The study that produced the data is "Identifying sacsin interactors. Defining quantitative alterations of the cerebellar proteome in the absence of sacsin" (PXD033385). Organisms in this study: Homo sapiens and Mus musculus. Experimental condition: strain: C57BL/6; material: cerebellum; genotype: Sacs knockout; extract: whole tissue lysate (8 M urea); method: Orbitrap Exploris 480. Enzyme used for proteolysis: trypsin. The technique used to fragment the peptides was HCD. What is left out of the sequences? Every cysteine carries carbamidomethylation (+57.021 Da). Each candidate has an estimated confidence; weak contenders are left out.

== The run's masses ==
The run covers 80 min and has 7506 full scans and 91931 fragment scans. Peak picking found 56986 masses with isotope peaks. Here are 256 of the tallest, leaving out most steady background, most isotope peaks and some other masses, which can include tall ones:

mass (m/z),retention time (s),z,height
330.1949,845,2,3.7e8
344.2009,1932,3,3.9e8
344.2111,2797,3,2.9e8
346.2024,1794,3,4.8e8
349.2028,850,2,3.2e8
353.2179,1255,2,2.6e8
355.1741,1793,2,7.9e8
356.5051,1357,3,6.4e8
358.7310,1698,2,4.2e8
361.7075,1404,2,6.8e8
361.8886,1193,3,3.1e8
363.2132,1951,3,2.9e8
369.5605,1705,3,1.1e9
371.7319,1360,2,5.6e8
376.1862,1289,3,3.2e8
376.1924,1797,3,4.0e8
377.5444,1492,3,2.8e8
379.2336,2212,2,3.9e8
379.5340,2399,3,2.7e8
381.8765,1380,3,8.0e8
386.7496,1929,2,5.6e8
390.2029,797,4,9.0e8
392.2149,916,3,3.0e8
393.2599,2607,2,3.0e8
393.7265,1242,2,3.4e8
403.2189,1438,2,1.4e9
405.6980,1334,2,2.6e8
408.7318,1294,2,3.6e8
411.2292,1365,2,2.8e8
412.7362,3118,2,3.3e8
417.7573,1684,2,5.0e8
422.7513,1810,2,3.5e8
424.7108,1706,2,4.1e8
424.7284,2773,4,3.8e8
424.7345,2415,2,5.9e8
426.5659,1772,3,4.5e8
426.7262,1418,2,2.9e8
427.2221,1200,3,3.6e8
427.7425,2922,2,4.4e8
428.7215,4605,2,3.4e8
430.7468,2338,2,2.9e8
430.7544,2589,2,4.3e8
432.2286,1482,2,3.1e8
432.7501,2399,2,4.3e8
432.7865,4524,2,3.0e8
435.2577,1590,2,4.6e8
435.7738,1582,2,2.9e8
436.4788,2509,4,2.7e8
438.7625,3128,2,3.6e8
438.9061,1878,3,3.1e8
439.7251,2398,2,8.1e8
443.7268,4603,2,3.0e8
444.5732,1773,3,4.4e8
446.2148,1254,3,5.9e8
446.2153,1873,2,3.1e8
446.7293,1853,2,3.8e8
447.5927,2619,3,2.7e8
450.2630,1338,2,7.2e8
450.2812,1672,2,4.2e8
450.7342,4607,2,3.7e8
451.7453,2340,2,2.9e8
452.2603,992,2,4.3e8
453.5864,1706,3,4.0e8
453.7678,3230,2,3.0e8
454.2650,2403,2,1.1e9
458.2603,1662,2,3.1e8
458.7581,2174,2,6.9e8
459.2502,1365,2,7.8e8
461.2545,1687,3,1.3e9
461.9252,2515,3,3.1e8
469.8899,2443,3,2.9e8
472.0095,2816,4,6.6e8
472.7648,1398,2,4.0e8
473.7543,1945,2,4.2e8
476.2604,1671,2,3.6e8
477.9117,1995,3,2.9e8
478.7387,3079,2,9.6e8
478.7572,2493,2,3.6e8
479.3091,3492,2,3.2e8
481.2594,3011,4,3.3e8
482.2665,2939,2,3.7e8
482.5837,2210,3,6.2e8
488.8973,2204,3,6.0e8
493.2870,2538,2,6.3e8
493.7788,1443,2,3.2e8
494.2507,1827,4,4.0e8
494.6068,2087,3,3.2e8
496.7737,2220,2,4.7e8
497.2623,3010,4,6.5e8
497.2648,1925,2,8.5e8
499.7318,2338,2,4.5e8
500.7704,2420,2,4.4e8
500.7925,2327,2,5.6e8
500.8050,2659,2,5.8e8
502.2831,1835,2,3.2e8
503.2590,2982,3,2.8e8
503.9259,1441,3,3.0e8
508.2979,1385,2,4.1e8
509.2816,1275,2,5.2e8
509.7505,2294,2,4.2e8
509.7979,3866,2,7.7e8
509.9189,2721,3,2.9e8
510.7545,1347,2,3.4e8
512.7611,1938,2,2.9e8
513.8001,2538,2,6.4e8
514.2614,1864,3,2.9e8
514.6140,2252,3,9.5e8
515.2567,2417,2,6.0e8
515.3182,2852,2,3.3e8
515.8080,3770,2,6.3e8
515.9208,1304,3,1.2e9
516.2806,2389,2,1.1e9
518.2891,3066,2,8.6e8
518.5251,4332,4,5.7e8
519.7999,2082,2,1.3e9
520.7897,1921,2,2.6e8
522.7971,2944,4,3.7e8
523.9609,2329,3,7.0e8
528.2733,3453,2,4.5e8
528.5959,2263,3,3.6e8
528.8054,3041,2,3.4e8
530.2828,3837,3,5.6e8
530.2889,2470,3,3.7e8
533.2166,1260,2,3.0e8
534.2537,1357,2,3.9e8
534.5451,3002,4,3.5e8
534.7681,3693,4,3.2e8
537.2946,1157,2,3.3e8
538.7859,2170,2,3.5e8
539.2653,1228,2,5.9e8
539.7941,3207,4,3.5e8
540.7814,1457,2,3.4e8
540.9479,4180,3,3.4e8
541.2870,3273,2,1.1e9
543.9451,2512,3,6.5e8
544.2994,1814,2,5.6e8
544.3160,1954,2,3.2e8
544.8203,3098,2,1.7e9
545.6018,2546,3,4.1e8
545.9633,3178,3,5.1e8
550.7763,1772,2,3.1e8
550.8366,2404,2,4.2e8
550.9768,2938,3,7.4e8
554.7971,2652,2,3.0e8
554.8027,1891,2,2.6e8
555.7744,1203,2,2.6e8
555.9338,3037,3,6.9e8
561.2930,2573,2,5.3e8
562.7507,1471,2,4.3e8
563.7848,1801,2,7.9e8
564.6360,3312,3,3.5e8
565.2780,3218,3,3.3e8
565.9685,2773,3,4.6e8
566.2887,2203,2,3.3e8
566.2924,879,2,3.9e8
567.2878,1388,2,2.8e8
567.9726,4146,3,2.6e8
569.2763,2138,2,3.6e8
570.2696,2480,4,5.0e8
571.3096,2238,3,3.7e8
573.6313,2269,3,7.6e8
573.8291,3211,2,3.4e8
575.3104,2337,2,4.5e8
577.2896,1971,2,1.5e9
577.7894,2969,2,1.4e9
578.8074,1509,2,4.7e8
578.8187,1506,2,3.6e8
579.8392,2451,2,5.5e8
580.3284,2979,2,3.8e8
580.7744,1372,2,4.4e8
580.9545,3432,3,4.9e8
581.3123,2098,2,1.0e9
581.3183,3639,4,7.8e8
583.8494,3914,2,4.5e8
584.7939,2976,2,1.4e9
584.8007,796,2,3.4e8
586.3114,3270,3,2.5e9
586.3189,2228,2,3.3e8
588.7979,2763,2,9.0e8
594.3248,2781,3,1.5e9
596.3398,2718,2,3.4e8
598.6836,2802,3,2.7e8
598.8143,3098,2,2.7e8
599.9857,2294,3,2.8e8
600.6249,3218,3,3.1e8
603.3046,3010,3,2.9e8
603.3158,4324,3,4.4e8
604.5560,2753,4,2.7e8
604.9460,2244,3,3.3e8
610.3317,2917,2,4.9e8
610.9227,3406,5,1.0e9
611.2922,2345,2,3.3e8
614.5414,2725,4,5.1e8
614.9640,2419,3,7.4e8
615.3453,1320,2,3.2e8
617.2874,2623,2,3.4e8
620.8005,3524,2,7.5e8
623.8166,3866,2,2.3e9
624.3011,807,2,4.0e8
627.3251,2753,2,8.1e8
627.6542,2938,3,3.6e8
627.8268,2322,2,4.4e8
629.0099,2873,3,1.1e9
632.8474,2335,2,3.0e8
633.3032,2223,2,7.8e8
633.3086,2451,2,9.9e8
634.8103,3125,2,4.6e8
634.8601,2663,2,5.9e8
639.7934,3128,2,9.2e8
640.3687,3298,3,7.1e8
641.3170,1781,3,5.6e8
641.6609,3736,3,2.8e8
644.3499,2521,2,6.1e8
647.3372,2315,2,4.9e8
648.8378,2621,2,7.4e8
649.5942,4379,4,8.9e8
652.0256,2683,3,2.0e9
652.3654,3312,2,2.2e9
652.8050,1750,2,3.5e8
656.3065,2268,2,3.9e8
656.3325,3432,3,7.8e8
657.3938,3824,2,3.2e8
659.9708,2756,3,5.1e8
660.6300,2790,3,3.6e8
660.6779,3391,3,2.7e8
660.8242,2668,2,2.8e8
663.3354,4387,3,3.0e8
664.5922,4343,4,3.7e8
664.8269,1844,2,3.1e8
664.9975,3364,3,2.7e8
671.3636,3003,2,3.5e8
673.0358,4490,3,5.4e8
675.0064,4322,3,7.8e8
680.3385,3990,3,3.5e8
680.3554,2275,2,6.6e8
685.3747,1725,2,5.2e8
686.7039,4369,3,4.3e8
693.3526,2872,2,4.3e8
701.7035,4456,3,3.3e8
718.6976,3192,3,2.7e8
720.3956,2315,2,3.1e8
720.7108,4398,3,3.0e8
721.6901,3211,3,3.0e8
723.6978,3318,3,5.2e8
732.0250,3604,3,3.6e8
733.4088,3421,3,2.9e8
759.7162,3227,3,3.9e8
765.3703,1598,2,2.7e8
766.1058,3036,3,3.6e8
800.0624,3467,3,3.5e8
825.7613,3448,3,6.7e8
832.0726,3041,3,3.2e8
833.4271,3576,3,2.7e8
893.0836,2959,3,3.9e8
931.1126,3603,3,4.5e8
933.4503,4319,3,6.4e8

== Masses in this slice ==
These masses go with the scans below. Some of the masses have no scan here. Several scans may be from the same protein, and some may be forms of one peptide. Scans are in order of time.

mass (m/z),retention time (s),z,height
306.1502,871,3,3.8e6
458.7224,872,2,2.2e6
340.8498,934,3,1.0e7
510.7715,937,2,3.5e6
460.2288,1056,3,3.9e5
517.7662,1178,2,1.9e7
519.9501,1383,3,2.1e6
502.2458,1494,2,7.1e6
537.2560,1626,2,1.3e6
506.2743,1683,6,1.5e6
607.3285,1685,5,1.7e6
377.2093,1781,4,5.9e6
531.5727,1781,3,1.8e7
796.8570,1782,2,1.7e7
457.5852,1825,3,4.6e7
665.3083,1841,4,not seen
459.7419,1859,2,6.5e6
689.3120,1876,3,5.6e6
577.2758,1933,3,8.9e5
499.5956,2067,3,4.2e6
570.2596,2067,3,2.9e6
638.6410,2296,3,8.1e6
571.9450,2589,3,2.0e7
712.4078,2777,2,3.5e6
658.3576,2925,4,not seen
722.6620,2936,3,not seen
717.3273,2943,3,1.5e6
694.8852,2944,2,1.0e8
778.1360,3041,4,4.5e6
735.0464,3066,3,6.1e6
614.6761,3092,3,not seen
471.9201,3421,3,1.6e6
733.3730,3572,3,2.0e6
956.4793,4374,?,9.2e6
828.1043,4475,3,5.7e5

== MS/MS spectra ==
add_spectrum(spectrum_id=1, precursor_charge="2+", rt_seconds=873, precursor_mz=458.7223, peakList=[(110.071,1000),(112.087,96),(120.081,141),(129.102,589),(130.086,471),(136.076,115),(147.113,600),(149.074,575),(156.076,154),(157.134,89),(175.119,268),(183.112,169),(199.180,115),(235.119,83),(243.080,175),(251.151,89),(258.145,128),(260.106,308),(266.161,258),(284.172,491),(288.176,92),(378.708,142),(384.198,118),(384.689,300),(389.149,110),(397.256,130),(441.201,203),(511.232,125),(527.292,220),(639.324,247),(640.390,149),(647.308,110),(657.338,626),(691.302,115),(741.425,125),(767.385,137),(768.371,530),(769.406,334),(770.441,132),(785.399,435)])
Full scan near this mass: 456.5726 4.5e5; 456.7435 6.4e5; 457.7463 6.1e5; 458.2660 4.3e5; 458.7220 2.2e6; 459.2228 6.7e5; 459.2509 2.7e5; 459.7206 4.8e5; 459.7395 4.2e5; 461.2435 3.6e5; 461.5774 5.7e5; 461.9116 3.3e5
Sequences that fit:
* MQEMLHK 0.99
Annotation: 110.071 (imm(H)); 657.338 (y5+); 147.113 (y1+); 129.102 (y1-H2O+); 768.371 (y6-NH3+); 284.172 (y2+); 130.086 (y1-NH3+); 785.399 (y6+); 260.106 (b2+); 384.689 (y6-NH3++); 266.161 (y2-H2O+); 639.324 (y5-H2O+); 243.080 (b2-NH3+); 767.385 (y6-H2O+); 397.256 (y3+); 511.232 (internal EMLH); 384.198 (y6-H2O++); 389.149 (b3+); 251.151 (internal LH)

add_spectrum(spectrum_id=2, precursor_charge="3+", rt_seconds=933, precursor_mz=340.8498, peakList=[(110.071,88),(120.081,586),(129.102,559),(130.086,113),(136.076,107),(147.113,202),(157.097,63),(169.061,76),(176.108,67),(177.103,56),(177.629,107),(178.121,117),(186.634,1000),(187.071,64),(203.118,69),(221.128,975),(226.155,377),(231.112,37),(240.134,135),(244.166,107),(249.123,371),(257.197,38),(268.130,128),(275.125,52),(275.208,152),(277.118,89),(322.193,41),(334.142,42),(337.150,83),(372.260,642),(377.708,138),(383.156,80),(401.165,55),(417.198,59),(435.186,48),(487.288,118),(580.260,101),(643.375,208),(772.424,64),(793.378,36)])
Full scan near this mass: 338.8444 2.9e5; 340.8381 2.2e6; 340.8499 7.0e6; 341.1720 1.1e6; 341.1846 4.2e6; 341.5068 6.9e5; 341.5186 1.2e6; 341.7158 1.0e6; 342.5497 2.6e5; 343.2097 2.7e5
Sequences that fit:
* TFEGVDPKK 0.99
Annotation: 186.634 (y3++); 221.128 (a2+); 372.260 (y3+); 120.081 (imm(F)); 129.102 (y1-H2O+); 226.155 (internal PK); 249.123 (b2+); 643.375 (y6+); 147.113 (y1+); 275.208 (y2+); 377.708 (y7-H2O++); 487.288 (y4+); 178.121 (y3-NH3++); 130.086 (y1-NH3+); 277.118 (internal FE); 169.061 (internal EG-H2O); 187.071 (internal EG); 772.424 (y7+); 157.097 (internal GV); 401.165 (internal EGVD); 435.186 (b4+); 334.142 (internal FEG); 322.193 (y6++); 257.197 (y2-H2O+); 231.112 (b2-H2O+)

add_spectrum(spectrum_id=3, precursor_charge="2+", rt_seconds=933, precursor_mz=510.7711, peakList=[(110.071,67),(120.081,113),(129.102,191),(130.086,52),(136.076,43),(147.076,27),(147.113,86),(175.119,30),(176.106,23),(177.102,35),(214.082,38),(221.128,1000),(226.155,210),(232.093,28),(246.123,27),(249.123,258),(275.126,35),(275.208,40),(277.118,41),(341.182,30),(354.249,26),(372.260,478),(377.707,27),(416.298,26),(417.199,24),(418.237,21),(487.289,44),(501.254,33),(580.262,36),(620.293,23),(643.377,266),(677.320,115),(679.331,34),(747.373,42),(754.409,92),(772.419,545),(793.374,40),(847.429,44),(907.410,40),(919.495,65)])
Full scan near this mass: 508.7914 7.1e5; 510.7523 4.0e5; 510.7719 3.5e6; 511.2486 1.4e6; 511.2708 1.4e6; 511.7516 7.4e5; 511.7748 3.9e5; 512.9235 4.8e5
The same neutral mass as scan 2, at another charge and at about the same time. Shared peaks include that scan's b2+, y1+, y2+, y3+, y4+, y6+ and y7+.
Sequences that fit:
* TFEGVDPKK 0.99
Annotation: 221.128 (a2+); 772.419 (y7+); 372.260 (y3+); 643.377 (y6+); 249.123 (b2+); 226.155 (internal PK); 129.102 (y1-H2O+); 120.081 (imm(F)); 754.409 (y7-H2O+); 147.113 (y1+); 919.495 (y8+); 130.086 (y1-NH3+); 487.289 (y4+); 277.118 (internal FE); 275.208 (y2+); 341.182 (internal DPK); 377.707 (y7-H2O++); 354.249 (y3-H2O+)

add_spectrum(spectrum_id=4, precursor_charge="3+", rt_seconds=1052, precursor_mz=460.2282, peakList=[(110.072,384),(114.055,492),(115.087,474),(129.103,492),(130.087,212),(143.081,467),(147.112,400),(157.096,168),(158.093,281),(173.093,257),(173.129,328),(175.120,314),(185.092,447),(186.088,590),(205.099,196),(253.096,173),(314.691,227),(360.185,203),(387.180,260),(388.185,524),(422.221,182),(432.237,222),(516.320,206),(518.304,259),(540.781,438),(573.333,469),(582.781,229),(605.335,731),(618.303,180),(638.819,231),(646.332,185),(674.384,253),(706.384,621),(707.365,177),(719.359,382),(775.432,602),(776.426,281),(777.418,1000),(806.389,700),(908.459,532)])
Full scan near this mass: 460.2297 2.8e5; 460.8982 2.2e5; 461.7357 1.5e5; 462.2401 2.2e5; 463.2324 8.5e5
Sequences that fit:
* (+42.01)-AANATMATSGSARK 0.99
Annotation: 777.418 (y8+); 605.335 (y6+); 706.384 (y7+); 908.459 (y9+); 129.103 (y1-H2O+); 114.055 (b1+); 185.092 (b2+); 540.781 (y11++); 147.112 (y1+); 518.304 (y5+); 130.087 (y1-NH3+); 157.096 (a2+)

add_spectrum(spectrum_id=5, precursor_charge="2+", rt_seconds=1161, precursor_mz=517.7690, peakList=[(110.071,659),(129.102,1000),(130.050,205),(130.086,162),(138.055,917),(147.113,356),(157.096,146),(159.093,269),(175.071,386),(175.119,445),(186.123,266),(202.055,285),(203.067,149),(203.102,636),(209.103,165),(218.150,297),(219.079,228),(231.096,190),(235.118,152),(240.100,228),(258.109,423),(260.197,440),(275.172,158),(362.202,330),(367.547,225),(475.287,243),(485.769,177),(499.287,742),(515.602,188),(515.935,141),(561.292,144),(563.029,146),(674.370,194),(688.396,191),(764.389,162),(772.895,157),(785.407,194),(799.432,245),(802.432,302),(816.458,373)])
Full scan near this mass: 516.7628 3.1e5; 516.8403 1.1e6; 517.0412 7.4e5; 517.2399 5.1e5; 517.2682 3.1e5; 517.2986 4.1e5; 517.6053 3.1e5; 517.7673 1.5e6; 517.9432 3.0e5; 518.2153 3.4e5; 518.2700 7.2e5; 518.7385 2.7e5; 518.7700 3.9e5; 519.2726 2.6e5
Sequences that fit:
* AM(+15.99)QNVLSGKA 0.99
Annotation: 816.458 (y8+); 362.202 (y4+); 218.150 (y2+); 799.432 (y8-NH3+); 475.287 (y5+); 219.079 (b2+); 688.396 (y7+); 485.769 (precursor-CH4SO++); 275.172 (y3+)

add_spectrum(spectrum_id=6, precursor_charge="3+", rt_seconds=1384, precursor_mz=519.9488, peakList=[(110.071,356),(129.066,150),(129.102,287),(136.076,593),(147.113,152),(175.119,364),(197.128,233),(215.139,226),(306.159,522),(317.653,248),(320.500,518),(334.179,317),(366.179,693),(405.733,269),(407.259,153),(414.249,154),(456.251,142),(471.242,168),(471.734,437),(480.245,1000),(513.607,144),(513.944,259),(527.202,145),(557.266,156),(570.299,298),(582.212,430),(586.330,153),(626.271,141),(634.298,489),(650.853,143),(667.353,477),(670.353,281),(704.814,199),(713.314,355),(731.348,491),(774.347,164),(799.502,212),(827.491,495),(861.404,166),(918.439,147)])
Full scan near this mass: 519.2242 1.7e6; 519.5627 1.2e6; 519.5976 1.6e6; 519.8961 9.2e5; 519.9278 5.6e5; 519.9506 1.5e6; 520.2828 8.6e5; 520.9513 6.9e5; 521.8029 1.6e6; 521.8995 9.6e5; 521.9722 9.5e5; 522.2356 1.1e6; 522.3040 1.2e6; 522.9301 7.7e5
Sequences that fit:
* RFKLPGQPPASM(+15.99)GR 0.60
Annotation: 366.179 (y7++); 827.491 (b7+); 731.348 (y7+); 634.298 (y6+); 667.353 (y7-CH4SO+); 175.119 (y1+); 334.179 (y7-CH4SO++); 570.299 (y6-CH4SO+); 405.733 (b7-NH3++); 513.944 (precursor-H2O+++); 317.653 (y6++); 414.249 (b7++)

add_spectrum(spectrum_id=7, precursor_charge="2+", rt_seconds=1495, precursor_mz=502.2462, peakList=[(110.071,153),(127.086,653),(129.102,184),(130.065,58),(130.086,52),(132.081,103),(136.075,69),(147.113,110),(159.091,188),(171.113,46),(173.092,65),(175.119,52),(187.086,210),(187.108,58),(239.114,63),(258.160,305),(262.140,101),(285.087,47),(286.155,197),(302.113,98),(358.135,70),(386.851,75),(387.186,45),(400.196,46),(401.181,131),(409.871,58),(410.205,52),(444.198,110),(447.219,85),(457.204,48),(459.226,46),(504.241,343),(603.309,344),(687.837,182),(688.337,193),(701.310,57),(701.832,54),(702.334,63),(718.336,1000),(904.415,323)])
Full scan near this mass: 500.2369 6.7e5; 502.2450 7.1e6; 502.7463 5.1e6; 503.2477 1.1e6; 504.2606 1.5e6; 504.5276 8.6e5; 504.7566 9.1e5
Sequences that fit:
* VWDVGGQDK 0.99
Annotation: 718.336 (y7+); 603.309 (y6+); 504.241 (y5+); 904.415 (y8+); 258.160 (a2+); 286.155 (b2+); 159.091 (imm(W)); 129.102 (y1-H2O+); 401.181 (b3+); 444.198 (y8-NH3++); 147.113 (y1+); 262.140 (y2+); 302.113 (internal WD); 447.219 (y4+); 358.135 (internal GGQD); 701.310 (y7-NH3+); 130.086 (y1-NH3+)

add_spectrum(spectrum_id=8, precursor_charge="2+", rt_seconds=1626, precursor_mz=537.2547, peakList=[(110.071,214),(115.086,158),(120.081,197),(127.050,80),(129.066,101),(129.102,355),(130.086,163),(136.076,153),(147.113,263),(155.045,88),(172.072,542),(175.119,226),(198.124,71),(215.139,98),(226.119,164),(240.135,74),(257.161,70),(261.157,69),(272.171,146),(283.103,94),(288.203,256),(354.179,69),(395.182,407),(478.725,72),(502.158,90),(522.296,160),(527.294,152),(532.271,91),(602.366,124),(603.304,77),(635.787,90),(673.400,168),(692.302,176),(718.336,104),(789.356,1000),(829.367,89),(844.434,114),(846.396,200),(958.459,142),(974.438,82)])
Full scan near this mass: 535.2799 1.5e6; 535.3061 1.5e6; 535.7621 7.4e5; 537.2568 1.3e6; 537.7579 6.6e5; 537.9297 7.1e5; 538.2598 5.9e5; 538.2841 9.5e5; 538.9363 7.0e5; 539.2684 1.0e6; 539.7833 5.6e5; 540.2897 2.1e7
Sequences that fit:
* GNLPCEDLR 0.99
Annotation: 789.356 (y6+); 172.072 (b2+); 395.182 (y6++); 288.203 (y2+); 175.119 (y1+); 692.302 (y5+); 532.271 (y4+); 502.158 (internal PCED); 155.045 (b2-NH3+); 257.161 (a3+)

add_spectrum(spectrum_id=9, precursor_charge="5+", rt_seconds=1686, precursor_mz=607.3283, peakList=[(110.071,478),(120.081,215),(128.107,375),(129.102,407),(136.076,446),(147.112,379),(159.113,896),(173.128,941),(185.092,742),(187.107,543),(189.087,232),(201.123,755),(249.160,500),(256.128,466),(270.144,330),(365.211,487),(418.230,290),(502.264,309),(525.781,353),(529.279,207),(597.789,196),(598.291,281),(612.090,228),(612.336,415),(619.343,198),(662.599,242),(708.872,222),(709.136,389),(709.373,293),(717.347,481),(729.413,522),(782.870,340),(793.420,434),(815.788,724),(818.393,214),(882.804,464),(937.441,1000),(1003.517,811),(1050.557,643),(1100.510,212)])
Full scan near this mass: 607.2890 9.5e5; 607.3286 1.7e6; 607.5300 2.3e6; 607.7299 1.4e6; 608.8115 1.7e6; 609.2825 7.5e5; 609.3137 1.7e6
Sequences that fit:
* VTSVSNPTIKPHSVPSHTLPSHPLTPSSK 0.90
Annotation: 173.128 (a2+); 159.113 (internal SV-CO); 1003.517 (y19++); 201.123 (b2+); 185.092 (internal PS); 1050.557 (y10+); 187.107 (internal SV); 729.413 (y7+); 365.211 (y7++); 110.071 (imm(H)); 882.804 (y25+++); 793.420 (y15++); 129.102 (y1-H2O+); 147.112 (y1+); 525.781 (y10++); 270.144 (b3-H2O+); 418.230 (y4+); 189.087 (internal TS); 529.279 (y15+++)

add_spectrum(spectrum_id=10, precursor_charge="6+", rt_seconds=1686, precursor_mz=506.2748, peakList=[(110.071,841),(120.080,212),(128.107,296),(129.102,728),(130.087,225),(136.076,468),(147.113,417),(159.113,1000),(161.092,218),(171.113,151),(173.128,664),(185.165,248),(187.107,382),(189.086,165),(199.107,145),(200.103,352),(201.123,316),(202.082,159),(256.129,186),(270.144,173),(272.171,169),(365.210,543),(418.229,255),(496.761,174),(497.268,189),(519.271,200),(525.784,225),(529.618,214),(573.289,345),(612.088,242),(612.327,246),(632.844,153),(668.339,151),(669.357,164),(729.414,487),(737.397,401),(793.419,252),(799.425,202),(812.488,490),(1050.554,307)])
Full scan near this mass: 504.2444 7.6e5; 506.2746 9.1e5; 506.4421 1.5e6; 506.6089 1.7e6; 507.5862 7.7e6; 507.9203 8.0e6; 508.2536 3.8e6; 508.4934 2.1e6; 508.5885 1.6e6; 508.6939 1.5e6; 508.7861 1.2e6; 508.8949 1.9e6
The same neutral mass as scan 9, in a different charge state and at about the same time. Recurring here: that scan's b2+, y1+, y4+, y7+, y7++, y10+, y10++ and y15++.
Sequences that fit:
* VTSVSNPTIKPHSVPSHTLPSHPLTPSSK 0.90
Annotation: 159.113 (internal SV-CO); 110.071 (imm(H)); 129.102 (y1-H2O+); 173.128 (a2+); 365.210 (y7++); 729.414 (y7+); 147.113 (y1+); 187.107 (internal SV); 201.123 (b2+); 1050.554 (y10+); 418.229 (y4+); 793.419 (y15++); 130.087 (y1-NH3+); 525.784 (y10++); 161.092 (y3++); 519.271 (y5+); 270.144 (b3-H2O+); 189.086 (internal TS); 669.357 (y19+++); 202.082 (internal SN); 632.844 (y12++); 171.113 (internal PT-CO); 199.107 (internal PT)

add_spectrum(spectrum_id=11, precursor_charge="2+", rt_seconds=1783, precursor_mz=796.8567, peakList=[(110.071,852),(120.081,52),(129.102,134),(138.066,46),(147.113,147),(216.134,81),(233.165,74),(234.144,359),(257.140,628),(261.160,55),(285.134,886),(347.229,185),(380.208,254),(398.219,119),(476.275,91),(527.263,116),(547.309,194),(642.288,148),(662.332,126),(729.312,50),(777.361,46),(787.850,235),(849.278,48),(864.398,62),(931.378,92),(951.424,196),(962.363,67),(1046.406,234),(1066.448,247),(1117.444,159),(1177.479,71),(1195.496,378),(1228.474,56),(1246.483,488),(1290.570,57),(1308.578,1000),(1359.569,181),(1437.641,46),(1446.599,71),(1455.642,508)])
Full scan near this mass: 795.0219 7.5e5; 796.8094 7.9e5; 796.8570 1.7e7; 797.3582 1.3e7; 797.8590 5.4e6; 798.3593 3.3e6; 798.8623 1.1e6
Sequences that fit:
* HFLEDSSDDAELSK 0.99
Annotation: 1308.578 (y12+); 285.134 (b2+); 110.071 (imm(H)); 257.140 (a2+); 1455.642 (y13+); 1246.483 (b11+); 1195.496 (y11+); 234.144 (y2+); 380.208 (b3-H2O+); 1066.448 (y10+); 787.850 (precursor-H2O++); 1046.406 (b9+); 951.424 (y9+); 547.309 (y5+); 347.229 (y3+); 1359.569 (b12+); 1117.444 (b10+); 642.288 (b5+); 147.113 (y1+); 129.102 (y1-H2O+); 662.332 (y6+); 398.219 (b3+); 527.263 (b4+); 931.378 (b8+); 476.275 (y4+); 216.134 (y2-H2O+); 233.165 (internal FL-CO); 1177.479 (y11-H2O+); 1446.599 (b13+); 864.398 (y8+); 1290.570 (y12-H2O+); 1228.474 (b11-H2O+); 261.160 (internal FL); 120.081 (imm(F)); 729.312 (b6+); 777.361 (y7+); 1437.641 (y13-H2O+)

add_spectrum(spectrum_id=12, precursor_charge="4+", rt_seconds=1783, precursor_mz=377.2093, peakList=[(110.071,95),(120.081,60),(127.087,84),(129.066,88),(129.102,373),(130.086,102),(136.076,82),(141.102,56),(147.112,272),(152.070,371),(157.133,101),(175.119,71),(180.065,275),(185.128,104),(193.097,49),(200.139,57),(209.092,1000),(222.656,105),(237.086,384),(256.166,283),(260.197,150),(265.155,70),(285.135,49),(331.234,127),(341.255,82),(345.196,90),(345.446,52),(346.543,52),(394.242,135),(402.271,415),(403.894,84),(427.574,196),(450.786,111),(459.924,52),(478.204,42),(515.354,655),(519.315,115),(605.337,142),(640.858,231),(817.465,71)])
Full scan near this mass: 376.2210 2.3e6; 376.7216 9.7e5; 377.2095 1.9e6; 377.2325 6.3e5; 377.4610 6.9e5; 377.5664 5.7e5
Sequences that fit:
* AGPAGDHITLELRR 0.99
Annotation: 640.858 (y11++); 427.574 (y11+++); 605.337 (y10++); 394.242 (y6++); 519.315 (y8++); 450.786 (y7++); 222.656 (y3++); 110.071 (imm(H)); 345.196 (y12++++); 129.066 (b2+); 403.894 (y10+++); 175.119 (y1+); 345.446 (y12++++ isotope); 459.924 (y12+++); 346.543 (y8+++); 478.204 (internal PAGDH)

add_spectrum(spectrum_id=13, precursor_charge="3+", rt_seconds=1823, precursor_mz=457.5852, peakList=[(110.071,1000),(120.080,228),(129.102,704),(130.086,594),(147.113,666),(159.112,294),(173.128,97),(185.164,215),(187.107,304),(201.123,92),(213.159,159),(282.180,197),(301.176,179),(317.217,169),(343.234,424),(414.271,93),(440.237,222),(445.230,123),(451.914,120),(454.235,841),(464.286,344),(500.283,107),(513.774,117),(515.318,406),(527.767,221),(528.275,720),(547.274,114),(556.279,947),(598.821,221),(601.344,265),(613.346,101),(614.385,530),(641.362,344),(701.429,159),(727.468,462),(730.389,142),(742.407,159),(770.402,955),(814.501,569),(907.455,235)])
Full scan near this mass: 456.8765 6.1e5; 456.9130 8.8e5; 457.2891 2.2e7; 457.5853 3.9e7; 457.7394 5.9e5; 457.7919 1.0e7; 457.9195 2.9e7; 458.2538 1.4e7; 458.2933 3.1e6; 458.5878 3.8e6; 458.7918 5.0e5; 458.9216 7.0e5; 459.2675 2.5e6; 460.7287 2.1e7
Sequences that fit:
* IREEIEHFGIK 0.99
Annotation: 110.071 (imm(H)); 770.402 (b6+); 556.279 (b9++); 454.235 (b7++); 528.275 (b4+); 129.102 (y1-H2O+); 147.113 (y1+); 130.086 (y1-NH3+); 464.286 (y4+); 641.362 (b5+); 159.112 (y3++); 601.344 (y5+); 907.455 (b7+); 120.080 (imm(F)); 527.767 (b8++); 301.176 (y5++); 317.217 (y3+); 742.407 (a6+); 730.389 (y6+); 445.230 (b7-H2O++); 451.914 (precursor-NH3+++); 547.274 (b9-H2O++); 500.283 (a4+)
Probably mixed in: VSLVTAPVK [z=2] - 187.107 (b2+); 343.234 (y3+); 414.271 (y4+); 515.318 (y5+); 614.385 (y6+); 727.468 (y7+); 814.501 (y8+)

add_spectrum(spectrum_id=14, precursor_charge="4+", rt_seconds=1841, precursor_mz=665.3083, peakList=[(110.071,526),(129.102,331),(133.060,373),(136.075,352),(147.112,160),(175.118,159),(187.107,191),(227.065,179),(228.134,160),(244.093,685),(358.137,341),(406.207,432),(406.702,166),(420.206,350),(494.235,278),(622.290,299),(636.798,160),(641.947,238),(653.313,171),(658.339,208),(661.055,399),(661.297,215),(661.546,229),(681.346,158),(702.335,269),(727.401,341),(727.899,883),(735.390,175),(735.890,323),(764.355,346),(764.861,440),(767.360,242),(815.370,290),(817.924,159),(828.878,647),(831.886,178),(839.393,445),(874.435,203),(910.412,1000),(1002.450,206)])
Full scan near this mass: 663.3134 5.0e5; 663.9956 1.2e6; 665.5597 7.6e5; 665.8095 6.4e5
Sequences that fit:
* DVTRETHYENYRAQCIQSMTR 0.90
Annotation: 910.412 (y14++); 244.093 (internal EN); 828.878 (y13++); 110.071 (imm(H)); 839.393 (b7+); 764.861 (y12++ isotope); 661.055 (precursor-NH3++++); 136.075 (imm(Y)); 420.206 (b7++); 764.355 (y12++); 622.290 (y5+); 815.370 (y19+++); 494.235 (y4+); 702.335 (b6+); 641.947 (b15+++); 1002.450 (b8+); 187.107 (a2+); 175.118 (y1+)

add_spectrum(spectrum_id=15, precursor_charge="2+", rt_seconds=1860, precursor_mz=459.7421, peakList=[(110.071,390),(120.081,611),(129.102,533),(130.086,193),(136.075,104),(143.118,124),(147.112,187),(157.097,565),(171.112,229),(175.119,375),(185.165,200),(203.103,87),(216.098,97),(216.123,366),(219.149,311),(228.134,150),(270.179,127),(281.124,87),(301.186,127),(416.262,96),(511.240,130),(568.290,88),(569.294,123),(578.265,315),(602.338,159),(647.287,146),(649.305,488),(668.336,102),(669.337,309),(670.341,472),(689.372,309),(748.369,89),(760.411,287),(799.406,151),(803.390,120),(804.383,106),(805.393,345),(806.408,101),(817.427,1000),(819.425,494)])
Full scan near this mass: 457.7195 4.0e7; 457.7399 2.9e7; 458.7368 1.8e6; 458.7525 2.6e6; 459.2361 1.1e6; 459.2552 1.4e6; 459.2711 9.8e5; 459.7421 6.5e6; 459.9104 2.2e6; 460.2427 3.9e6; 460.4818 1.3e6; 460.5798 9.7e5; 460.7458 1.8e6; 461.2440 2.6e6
Sequences that fit: no confident match

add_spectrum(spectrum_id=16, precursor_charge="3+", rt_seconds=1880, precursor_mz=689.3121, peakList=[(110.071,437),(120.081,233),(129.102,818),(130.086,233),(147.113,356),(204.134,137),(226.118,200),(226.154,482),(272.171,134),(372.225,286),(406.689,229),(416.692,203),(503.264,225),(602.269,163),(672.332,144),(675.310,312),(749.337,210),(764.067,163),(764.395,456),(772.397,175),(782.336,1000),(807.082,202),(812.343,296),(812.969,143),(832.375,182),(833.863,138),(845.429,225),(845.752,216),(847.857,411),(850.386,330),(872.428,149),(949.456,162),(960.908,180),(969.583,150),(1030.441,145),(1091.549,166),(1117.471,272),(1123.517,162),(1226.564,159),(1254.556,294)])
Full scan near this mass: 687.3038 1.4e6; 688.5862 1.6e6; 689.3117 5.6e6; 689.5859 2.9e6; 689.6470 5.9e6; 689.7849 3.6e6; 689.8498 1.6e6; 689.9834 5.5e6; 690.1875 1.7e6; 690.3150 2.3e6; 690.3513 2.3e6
Sequences that fit:
* MREANFTVSSMHGDMPQK 0.99
Annotation: 782.336 (b14++); 129.102 (y1-H2O+); 110.071 (imm(H)); 847.857 (b15++); 147.113 (y1+); 850.386 (b7+); 675.310 (y6+); 1254.556 (b11+); 372.225 (y3+); 1117.471 (y10+); 120.081 (imm(F)); 130.086 (y1-NH3+); 406.689 (y7++); 503.264 (y4+); 749.337 (b6+); 416.692 (b7-H2O++); 226.118 (internal PQ); 832.375 (b7-H2O+); 602.269 (b5+); 1123.517 (b10+); 949.456 (b8+); 1226.564 (a11+); 1030.441 (y9+)

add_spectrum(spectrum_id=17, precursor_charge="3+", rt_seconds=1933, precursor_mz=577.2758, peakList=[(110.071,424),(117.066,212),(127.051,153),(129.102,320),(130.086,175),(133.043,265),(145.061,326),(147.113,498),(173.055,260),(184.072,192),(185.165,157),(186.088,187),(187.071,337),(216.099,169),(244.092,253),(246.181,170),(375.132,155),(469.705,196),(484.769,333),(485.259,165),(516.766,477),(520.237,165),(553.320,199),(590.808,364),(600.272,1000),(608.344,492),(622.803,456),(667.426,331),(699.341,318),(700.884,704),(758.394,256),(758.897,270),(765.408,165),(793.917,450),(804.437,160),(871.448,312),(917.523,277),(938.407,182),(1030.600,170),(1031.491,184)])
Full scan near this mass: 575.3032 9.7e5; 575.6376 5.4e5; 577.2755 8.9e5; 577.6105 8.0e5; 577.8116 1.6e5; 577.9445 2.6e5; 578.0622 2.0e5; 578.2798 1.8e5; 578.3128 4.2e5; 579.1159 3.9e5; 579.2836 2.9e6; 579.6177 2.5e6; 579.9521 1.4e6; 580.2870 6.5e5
Sequences that fit:
* DGAELPDPDRM(+15.99)VVSGR 0.30
* DGAELPDP(+15.99)DRMVVSGR 0.05
Annotation (top candidate): 516.766 (y9++); 622.803 (y11++); 590.808 (y11-CH4SO++); 484.769 (y9-CH4SO++); 145.061 (a2+); 173.055 (b2+); 244.092 (b3+); 216.099 (a3+)

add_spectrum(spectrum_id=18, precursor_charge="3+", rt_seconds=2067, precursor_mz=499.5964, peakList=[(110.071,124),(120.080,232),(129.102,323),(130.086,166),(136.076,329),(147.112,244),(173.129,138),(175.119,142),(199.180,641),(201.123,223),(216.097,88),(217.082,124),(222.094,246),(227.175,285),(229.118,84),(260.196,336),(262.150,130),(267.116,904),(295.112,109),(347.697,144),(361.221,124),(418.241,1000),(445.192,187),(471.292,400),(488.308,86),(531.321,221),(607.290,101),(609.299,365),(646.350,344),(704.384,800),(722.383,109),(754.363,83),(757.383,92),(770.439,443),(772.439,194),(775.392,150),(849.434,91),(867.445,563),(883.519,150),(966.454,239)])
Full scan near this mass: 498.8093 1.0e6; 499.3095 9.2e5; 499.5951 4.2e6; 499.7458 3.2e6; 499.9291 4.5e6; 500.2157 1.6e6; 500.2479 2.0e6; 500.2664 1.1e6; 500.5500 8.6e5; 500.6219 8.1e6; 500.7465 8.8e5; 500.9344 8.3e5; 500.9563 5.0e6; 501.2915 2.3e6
Sequences that fit:
* ITHQELEDLGVSR 0.99
Annotation: 418.241 (y4+); 704.384 (b6-H2O+); 609.299 (b5+); 646.350 (y6+); 966.454 (b8+); 531.321 (y5+); 775.392 (y7+); 175.119 (y1+); 262.150 (y2+); 361.221 (y3+); 110.071 (imm(H)); 722.383 (b6+); 757.383 (y7-H2O+)

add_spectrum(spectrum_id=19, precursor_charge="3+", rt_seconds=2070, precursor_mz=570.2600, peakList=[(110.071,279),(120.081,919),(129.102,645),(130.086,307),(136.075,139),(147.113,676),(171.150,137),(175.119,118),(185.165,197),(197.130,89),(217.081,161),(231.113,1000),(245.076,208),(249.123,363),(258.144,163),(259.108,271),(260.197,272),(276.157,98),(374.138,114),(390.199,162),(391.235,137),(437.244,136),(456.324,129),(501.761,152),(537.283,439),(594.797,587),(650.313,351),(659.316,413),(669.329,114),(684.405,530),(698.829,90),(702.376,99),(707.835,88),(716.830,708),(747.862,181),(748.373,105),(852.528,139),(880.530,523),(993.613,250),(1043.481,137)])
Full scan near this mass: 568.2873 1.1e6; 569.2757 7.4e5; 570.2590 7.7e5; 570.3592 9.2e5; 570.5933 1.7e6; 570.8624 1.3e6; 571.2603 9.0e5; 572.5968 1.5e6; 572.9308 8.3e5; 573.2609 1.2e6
Sequences that fit:
* EFDEDAEDRLVNEK 0.99
Annotation: 120.081 (imm(F)); 716.830 (y12++); 147.113 (y1+); 129.102 (y1-H2O+); 594.797 (y10++); 537.283 (y9++); 659.316 (y11++); 249.123 (a2+); 650.313 (y11-H2O++); 130.086 (y1-NH3+); 259.108 (b2-H2O+); 245.076 (internal DE); 258.144 (y2-H2O+); 390.199 (y3+); 217.081 (internal DE-CO); 501.761 (y8++); 437.244 (y7++); 374.138 (b3-H2O+); 276.157 (y2+); 707.835 (y12-H2O++)

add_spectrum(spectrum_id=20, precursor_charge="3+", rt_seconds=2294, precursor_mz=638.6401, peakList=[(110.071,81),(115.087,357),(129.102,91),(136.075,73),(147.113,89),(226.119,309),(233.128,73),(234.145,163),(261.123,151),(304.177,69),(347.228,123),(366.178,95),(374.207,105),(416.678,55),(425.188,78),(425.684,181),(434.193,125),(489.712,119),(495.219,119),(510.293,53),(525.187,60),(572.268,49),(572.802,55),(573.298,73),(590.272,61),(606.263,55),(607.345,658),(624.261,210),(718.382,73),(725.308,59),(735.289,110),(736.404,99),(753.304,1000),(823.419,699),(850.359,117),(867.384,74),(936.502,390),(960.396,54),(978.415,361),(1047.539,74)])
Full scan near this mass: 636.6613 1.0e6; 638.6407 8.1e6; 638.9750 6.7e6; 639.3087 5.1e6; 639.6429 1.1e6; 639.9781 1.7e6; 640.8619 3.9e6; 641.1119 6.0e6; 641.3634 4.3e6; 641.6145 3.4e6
Sequences that fit:
* LDHEEEPQLSEPYLSK 0.99
Annotation: 753.304 (b6+); 823.419 (y7+); 607.345 (y5+); 936.502 (y8+); 978.415 (b8+); 226.119 (internal PQ); 624.261 (b5+); 425.684 (b7++); 234.145 (y2+); 261.123 (internal PY); 347.228 (y3+); 489.712 (b8++); 495.219 (b4+); 850.359 (b7+); 735.289 (b6-H2O+); 374.207 (internal PYL); 366.178 (b3+); 129.102 (y1-H2O+); 147.113 (y1+); 110.071 (imm(H)); 1047.539 (y9-NH3+); 233.128 (internal PY-CO); 136.075 (imm(Y)); 718.382 (y6-H2O+); 304.177 (y5++); 725.308 (a6+); 416.678 (b7-H2O++); 572.802 (y10-NH3++); 960.396 (b8-H2O+); 510.293 (y4+)

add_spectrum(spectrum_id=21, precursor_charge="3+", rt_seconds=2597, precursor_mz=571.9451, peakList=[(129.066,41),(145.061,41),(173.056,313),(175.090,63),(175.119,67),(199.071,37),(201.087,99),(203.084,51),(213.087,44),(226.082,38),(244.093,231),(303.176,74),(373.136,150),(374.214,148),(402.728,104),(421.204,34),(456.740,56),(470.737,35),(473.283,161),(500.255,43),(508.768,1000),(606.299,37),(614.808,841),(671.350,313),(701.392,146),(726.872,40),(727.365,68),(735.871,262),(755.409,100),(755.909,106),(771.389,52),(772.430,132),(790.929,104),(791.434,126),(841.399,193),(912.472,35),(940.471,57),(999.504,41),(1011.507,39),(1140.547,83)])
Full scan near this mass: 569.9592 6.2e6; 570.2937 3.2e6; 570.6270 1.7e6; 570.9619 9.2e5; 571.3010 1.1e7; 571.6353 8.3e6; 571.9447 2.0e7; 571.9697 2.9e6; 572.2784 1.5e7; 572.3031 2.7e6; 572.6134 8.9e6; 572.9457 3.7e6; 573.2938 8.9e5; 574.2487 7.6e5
Sequences that fit:
* DGAELPDPDRMVVSGR 0.90
Annotation: 508.768 (y9++); 614.808 (y11++); 173.056 (b2+); 671.350 (y12++); 735.871 (y13++); 244.093 (b3+); 373.136 (b4+); 402.728 (y7++); 201.087 (internal AE); 727.365 (y13-NH3++); 175.119 (y1+); 771.389 (y14++); 213.087 (internal PD); 500.255 (y9-NH3++); 129.066 (internal GA); 145.061 (a2+); 999.504 (y9-NH3+); 726.872 (y13-H2O++); 226.082 (b3-H2O+); 606.299 (y11-NH3++)

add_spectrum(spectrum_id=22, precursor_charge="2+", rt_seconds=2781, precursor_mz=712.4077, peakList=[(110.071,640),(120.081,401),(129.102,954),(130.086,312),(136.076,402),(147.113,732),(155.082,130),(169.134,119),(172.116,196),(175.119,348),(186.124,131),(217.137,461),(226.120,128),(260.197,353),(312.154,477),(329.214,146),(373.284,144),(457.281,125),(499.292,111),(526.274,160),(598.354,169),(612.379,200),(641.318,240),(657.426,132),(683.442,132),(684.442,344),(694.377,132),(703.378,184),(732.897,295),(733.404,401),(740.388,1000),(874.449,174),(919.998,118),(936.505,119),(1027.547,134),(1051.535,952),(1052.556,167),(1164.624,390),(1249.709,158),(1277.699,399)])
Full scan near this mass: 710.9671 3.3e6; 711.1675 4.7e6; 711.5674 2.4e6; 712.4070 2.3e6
Sequences that fit:
* RCPGAVVPVDLLK 0.99
Annotation: 740.388 (b7+); 129.102 (y1-H2O+); 1051.535 (b10+); 147.113 (y1+); 312.154 (b6-H2O++); 1277.699 (b12+); 1164.624 (b11+); 260.197 (y2+); 684.442 (y6+); 130.086 (y1-NH3+); 641.318 (b6+); 526.274 (b10++); 1249.709 (y12-H2O+); 373.284 (y3+); 155.082 (internal PG); 226.120 (internal PGA); 936.505 (b9+)

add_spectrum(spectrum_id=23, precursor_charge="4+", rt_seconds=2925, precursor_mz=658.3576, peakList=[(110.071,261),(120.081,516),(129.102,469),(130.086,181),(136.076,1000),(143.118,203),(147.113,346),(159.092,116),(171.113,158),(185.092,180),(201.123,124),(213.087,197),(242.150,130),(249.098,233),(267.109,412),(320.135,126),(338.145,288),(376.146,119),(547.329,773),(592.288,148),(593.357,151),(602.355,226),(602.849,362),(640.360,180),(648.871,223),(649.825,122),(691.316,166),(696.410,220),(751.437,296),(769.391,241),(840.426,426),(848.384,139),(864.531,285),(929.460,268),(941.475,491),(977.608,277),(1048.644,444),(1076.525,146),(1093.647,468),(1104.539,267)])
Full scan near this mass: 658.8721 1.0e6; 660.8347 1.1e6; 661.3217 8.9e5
Sequences that fit:
* LKDDQTLDFYGIQPGSTVHVLRK 0.60
Annotation: 136.076 (imm(Y)); 547.329 (y10++); 120.081 (imm(F)); 129.102 (y1-H2O+); 1093.647 (y10+); 602.849 (y11-NH3++); 147.113 (y1+); 929.460 (b8+); 110.071 (imm(H)); 602.355 (y11-H2O++); 696.410 (y13++); 143.118 (internal GI-CO); 130.086 (y1-NH3+); 171.113 (internal GI); 1076.525 (b9+); 242.150 (internal IQ); 201.123 (internal TV)

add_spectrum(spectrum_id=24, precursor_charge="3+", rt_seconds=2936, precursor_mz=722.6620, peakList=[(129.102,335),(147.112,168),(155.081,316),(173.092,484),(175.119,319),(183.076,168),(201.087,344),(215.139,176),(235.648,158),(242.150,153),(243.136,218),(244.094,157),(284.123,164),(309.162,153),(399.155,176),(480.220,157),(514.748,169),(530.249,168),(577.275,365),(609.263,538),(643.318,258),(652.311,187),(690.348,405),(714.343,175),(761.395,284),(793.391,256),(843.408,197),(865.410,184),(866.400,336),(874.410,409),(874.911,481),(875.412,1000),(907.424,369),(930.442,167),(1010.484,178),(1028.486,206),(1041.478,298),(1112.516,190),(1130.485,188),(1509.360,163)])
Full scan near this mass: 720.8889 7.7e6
Sequences that fit:
* EATDPRPYEAENAIESW(+31.99)R 0.85
Annotation: 875.412 (y14++); 609.263 (y4+); 173.092 (a2+); 907.424 (y7+); 201.087 (b2+); 866.400 (y14-H2O++); 175.119 (y1+); 643.318 (internal PRPYE); 793.391 (y6+); 243.136 (internal IE); 652.311 (b6-H2O+); 215.139 (internal IE-CO); 399.155 (b4-H2O+); 183.076 (b2-H2O+); 930.442 (b8+); 284.123 (b3-H2O+); 244.094 (internal EN); 480.220 (y3+)

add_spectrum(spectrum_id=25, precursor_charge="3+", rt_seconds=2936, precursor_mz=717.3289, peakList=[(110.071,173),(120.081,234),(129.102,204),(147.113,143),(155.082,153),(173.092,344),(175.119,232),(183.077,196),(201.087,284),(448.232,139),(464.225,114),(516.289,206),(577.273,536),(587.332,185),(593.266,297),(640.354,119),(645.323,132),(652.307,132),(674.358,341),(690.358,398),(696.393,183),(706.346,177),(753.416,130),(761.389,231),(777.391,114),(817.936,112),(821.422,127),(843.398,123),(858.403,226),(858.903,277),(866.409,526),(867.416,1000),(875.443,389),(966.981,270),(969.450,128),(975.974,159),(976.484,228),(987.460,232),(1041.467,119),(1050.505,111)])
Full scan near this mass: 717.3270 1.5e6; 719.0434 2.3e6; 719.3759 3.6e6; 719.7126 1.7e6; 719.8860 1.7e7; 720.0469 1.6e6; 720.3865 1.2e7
Sequences that fit: no peptide assigned

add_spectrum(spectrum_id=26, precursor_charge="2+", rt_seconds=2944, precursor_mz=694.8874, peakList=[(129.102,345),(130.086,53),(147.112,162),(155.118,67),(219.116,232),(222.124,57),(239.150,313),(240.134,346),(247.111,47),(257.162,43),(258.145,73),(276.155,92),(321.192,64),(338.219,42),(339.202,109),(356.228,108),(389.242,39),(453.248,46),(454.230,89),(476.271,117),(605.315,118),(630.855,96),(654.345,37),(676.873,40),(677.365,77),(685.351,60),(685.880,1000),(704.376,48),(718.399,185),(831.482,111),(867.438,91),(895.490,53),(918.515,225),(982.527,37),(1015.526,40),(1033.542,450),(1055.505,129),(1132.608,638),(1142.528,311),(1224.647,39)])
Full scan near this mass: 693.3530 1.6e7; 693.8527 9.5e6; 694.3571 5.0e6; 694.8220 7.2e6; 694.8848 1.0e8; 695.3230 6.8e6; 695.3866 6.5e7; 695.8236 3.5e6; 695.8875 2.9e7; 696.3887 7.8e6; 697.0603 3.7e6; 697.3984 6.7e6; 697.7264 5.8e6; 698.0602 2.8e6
Sequences that fit:
* QKVDSLLESLEK 0.99
Annotation: 685.880 (precursor-H2O++); 1132.608 (y10+); 1033.542 (y9+); 240.134 (b2-NH3+); 129.102 (y1-H2O+); 239.150 (b2-H2O+); 918.515 (y8+); 718.399 (y6+); 147.112 (y1+); 605.315 (y5+); 476.271 (y4+); 831.482 (y7+); 339.202 (b3-NH3+); 356.228 (b3+); 630.855 (y11++); 276.155 (y2+); 454.230 (b4-NH3+); 258.145 (y2-H2O+); 895.490 (b8-H2O+); 130.086 (y1-NH3+); 453.248 (b4-H2O+); 257.162 (b2+); 338.219 (b3-H2O+); 1015.526 (y9-H2O+); 389.242 (y3+); 1224.647 (b11-H2O+); 654.345 (b6-NH3+); 982.527 (b9-H2O+)

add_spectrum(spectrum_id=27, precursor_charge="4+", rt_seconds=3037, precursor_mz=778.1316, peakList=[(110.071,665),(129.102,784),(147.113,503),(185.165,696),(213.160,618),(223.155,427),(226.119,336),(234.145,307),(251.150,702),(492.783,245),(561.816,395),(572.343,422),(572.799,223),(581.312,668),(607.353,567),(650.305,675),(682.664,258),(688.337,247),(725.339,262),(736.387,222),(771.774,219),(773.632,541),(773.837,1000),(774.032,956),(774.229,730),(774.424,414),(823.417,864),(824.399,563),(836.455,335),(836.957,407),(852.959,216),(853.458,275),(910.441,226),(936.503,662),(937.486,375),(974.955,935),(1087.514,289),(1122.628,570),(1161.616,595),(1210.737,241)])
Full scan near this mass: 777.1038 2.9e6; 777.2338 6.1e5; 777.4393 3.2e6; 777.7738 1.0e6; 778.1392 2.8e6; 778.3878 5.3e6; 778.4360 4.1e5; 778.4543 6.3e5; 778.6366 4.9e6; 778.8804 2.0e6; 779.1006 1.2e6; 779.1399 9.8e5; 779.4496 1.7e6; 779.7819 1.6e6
Relative to scan 20, this peptide measures about 1195.60 Da heavier. Shared peaks include that scan's y1+, y2+, y5+, y7+ and y8+. Moved by the same mass, divided by the ion's charge: that scan's b8++ to 1087.514 (b19++ here).
Sequences that fit:
* HLANATTDLMKLDHEEEPQLSEPYLSK 0.90
Annotation: 974.955 (b17++); 823.417 (y7+); 129.102 (y1-H2O+); 251.150 (b2+); 650.305 (b17+++); 581.312 (y10++); 110.071 (imm(H)); 936.503 (y8+); 1161.616 (y10+); 607.353 (y5+); 824.399 (b8+); 773.632 (precursor-H2O++++); 147.113 (y1+); 223.155 (a2+); 937.486 (b9+); 226.119 (internal PQ); 234.145 (y2+); 1087.514 (b19++); 725.339 (b19+++); 682.664 (b18+++); 910.441 (b16++); 572.799 (y10-NH3++); 736.387 (y6+)

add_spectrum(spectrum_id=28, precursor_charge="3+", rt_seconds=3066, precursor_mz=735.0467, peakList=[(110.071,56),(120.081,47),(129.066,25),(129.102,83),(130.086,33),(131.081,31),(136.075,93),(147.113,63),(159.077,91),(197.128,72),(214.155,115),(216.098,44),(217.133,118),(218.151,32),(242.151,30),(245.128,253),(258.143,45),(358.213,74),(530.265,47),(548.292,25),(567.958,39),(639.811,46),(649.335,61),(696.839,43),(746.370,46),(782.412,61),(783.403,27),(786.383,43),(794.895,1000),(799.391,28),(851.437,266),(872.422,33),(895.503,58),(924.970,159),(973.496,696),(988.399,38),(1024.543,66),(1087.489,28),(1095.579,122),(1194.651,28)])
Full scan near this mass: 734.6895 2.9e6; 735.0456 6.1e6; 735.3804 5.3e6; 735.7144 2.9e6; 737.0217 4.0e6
Sequences that fit:
* SAVPFLPVNPEYSATRNQGR 0.90
Annotation: 794.895 (y14++); 973.496 (y17++); 851.437 (y15++); 245.128 (internal PF); 924.970 (y16++); 217.133 (internal PF-CO); 136.075 (imm(Y)); 159.077 (b2+); 358.213 (internal PFL); 197.128 (internal VP); 649.335 (y17+++); 120.081 (imm(F)); 639.811 (y11++); 746.370 (y13++); 258.143 (b3+); 696.839 (y12++); 786.383 (y14-NH3++); 131.081 (a2+)

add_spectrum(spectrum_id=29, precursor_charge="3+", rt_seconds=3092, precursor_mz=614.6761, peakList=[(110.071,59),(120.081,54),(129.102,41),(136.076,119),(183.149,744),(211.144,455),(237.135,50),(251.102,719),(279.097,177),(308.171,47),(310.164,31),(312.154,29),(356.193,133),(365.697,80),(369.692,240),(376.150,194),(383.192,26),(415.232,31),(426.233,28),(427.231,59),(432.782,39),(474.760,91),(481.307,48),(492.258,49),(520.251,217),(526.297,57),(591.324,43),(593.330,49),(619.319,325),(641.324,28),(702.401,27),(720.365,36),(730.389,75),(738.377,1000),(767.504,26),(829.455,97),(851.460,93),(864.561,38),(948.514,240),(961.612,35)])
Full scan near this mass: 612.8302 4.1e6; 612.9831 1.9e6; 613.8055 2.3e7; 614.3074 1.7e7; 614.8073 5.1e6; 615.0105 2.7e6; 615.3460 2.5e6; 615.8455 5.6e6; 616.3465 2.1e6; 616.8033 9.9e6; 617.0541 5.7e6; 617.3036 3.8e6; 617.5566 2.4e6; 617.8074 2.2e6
Sequences that fit:
* MASPAAPSPAPPPISPIIK 0.60
Annotation: 481.307 (y9++); 129.102 (y1-H2O+); 432.782 (y8++); 864.561 (y8+); 961.612 (y9+); 767.504 (y7+)

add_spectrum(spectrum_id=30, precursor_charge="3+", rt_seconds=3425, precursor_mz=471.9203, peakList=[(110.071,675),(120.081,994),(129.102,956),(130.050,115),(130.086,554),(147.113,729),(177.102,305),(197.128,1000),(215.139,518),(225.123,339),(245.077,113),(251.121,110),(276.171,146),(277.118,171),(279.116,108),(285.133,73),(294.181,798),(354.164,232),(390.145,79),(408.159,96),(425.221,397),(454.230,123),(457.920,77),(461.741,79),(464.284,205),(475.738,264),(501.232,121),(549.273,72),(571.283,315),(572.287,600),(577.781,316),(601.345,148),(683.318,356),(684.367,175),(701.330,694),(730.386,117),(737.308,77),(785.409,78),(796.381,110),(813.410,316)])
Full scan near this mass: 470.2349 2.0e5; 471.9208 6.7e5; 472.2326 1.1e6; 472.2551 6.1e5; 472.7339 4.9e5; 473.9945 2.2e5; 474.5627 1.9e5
Sequences that fit:
* (+43.01)-IREEIEHFGIK 0.50
Annotation: 120.081 (imm(F)); 129.102 (a1+); 147.113 (y1+); 110.071 (imm(H)); 130.086 (y1-NH3+); 813.410 (b6+); 577.781 (b9++); 571.283 (b4+); 475.738 (b7++); 464.284 (y4+); 684.367 (b5+); 601.345 (y5+); 730.386 (y6+); 796.381 (b6-NH3+); 285.133 (internal HF); 549.273 (b8++)

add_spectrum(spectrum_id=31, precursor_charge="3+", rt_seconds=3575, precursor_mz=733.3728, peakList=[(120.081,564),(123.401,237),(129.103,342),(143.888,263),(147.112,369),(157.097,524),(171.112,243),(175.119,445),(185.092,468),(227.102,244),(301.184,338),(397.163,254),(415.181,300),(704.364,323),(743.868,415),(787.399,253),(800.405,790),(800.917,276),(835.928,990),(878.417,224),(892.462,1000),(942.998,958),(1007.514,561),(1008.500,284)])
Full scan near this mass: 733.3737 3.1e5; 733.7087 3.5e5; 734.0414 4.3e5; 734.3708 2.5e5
Sequences that fit:
* SPETIALIWERDEPGTEVR 0.90
Annotation: 892.462 (y15++); 835.928 (y14++); 942.998 (y16++); 800.405 (y13++); 1007.514 (y17++); 157.097 (a2+); 185.092 (b2+); 175.119 (y1+); 743.868 (y12++); 704.364 (y18+++); 415.181 (b4+); 787.399 (y7+); 227.102 (internal PE)

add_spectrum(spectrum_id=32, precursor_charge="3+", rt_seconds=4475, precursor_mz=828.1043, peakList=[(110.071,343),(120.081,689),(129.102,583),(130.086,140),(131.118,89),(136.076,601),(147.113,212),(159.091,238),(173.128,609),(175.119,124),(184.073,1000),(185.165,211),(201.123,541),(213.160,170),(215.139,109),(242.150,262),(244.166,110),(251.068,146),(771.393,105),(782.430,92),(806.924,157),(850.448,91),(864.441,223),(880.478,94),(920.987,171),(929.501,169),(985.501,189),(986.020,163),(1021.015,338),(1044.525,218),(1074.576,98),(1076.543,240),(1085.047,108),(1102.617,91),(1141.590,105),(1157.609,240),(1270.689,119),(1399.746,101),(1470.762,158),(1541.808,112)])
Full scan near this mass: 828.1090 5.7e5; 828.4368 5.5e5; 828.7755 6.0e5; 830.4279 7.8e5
Sequences that fit:
* TVIQAEIDAAAELIDFFRFNAK 0.99
Annotation: 120.081 (imm(F)); 173.128 (a2+); 129.102 (y1-H2O+); 201.123 (b2+); 1021.015 (y18++); 242.150 (internal IQ); 1076.543 (y19-NH3++); 1157.609 (y9+); 864.441 (y15++); 1044.525 (y8+); 147.113 (y1+); 185.165 (internal VI-CO); 985.501 (y17++); 920.987 (y16++); 213.160 (internal VI); 929.501 (y7+); 1470.762 (y12+); 806.924 (y14++); 130.086 (y1-NH3+); 1270.689 (y10+); 1541.808 (y13+); 1085.047 (y19++); 1141.590 (y20++); 1399.746 (y11+); 782.430 (y6+)

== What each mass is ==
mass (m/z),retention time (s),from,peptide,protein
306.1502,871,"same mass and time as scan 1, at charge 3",MQEMLHK,Septin4
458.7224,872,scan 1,MQEMLHK,Septin4
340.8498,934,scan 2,TFEGVDPKK,Gdi2
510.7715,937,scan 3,TFEGVDPKK,Gdi2
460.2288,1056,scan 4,(+42.01)-AANATMATSGSARK,Eif4a3
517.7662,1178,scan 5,AM(+15.99)QNVLSGKA,Ndufa2
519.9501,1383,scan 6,RFKLPGQPPASM(+15.99)GR (uncertain),"Gdi2, if the peptide is right"
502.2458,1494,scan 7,VWDVGGQDK,Arf1 (or a close relative)
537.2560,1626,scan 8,GNLPCEDLR,Cnksr2
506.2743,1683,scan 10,VTSVSNPTIKPHSVPSHTLPSHPLTPSSK,Arhgef7
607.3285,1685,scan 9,VTSVSNPTIKPHSVPSHTLPSHPLTPSSK,Arhgef7
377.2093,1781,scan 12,AGPAGDHITLELRR,Cntnap4
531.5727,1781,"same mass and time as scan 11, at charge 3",HFLEDSSDDAELSK,Septin4
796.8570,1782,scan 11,HFLEDSSDDAELSK,Septin4
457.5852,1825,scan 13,IREEIEHFGIK,Septin4
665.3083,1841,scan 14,DVTRETHYENYRAQCIQSMTR,Septin4
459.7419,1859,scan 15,unknown,-
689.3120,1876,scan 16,MREANFTVSSMHGDMPQK,Eif4a3
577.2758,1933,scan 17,DGAELPDPDRM(+15.99)VVSGR (only a guess),"Cadm2, if the peptide is right"
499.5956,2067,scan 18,ITHQELEDLGVSR,Cnksr2
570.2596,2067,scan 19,EFDEDAEDRLVNEK,Septin9
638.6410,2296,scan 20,LDHEEEPQLSEPYLSK,Gdap1l1
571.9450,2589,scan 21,DGAELPDPDRMVVSGR,Cadm2
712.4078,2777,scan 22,RCPGAVVPVDLLK,Fam120c
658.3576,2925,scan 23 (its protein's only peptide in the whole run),LKDDQTLDFYGIQPGSTVHVLRK (uncertain),"Ubl7, if the peptide is right (rests on one peptide)"
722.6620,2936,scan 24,EATDPRPYEAENAIESW(+31.99)R,Capza2
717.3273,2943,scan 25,unknown,-
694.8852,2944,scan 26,QKVDSLLESLEK,Hnrnpc
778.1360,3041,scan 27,HLANATTDLMKLDHEEEPQLSEPYLSK,Gdap1l1
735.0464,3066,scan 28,SAVPFLPVNPEYSATRNQGR,Git1
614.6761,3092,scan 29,MASPAAPSPAPPPISPIIK (uncertain),"Cdc42ep1, if the peptide is right"
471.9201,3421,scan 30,(+43.01)-IREEIEHFGIK (only a guess),"Septin4, if the peptide is right"
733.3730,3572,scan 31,SPETIALIWERDEPGTEVR,Acss1
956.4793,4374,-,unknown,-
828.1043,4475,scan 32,TVIQAEIDAAAELIDFFRFNAK,Aldh4a1

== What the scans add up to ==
- Scans 1, 11, 13 and 14: 4 peptides of Septin-4 (Septin4, P28661). These scans cover residues 23-36, 306-316, 397-417 and 463-469 of its 478 residues. Scan 30 may belong here too.
- Scans 4 and 16: 2 peptides of Eukaryotic initiation factor 4A-III (Eif4a3, Q91VC3). These scans cover residues 2-15 and 297-314 of its 411 residues.
- Scans 8 and 18: 2 peptides of Connector enhancer of kinase suppressor of ras 2 (Cnksr2, Q80YA9). These scans cover residues 47-59 and 368-376 of its 1032 residues.
- Scans 20 and 27: 2 peptides of Ganglioside-induced differentiation-associated protein 1-like 1 (Gdap1l1, Q8VE33). These scans cover residues 187-213 of its 370 residues.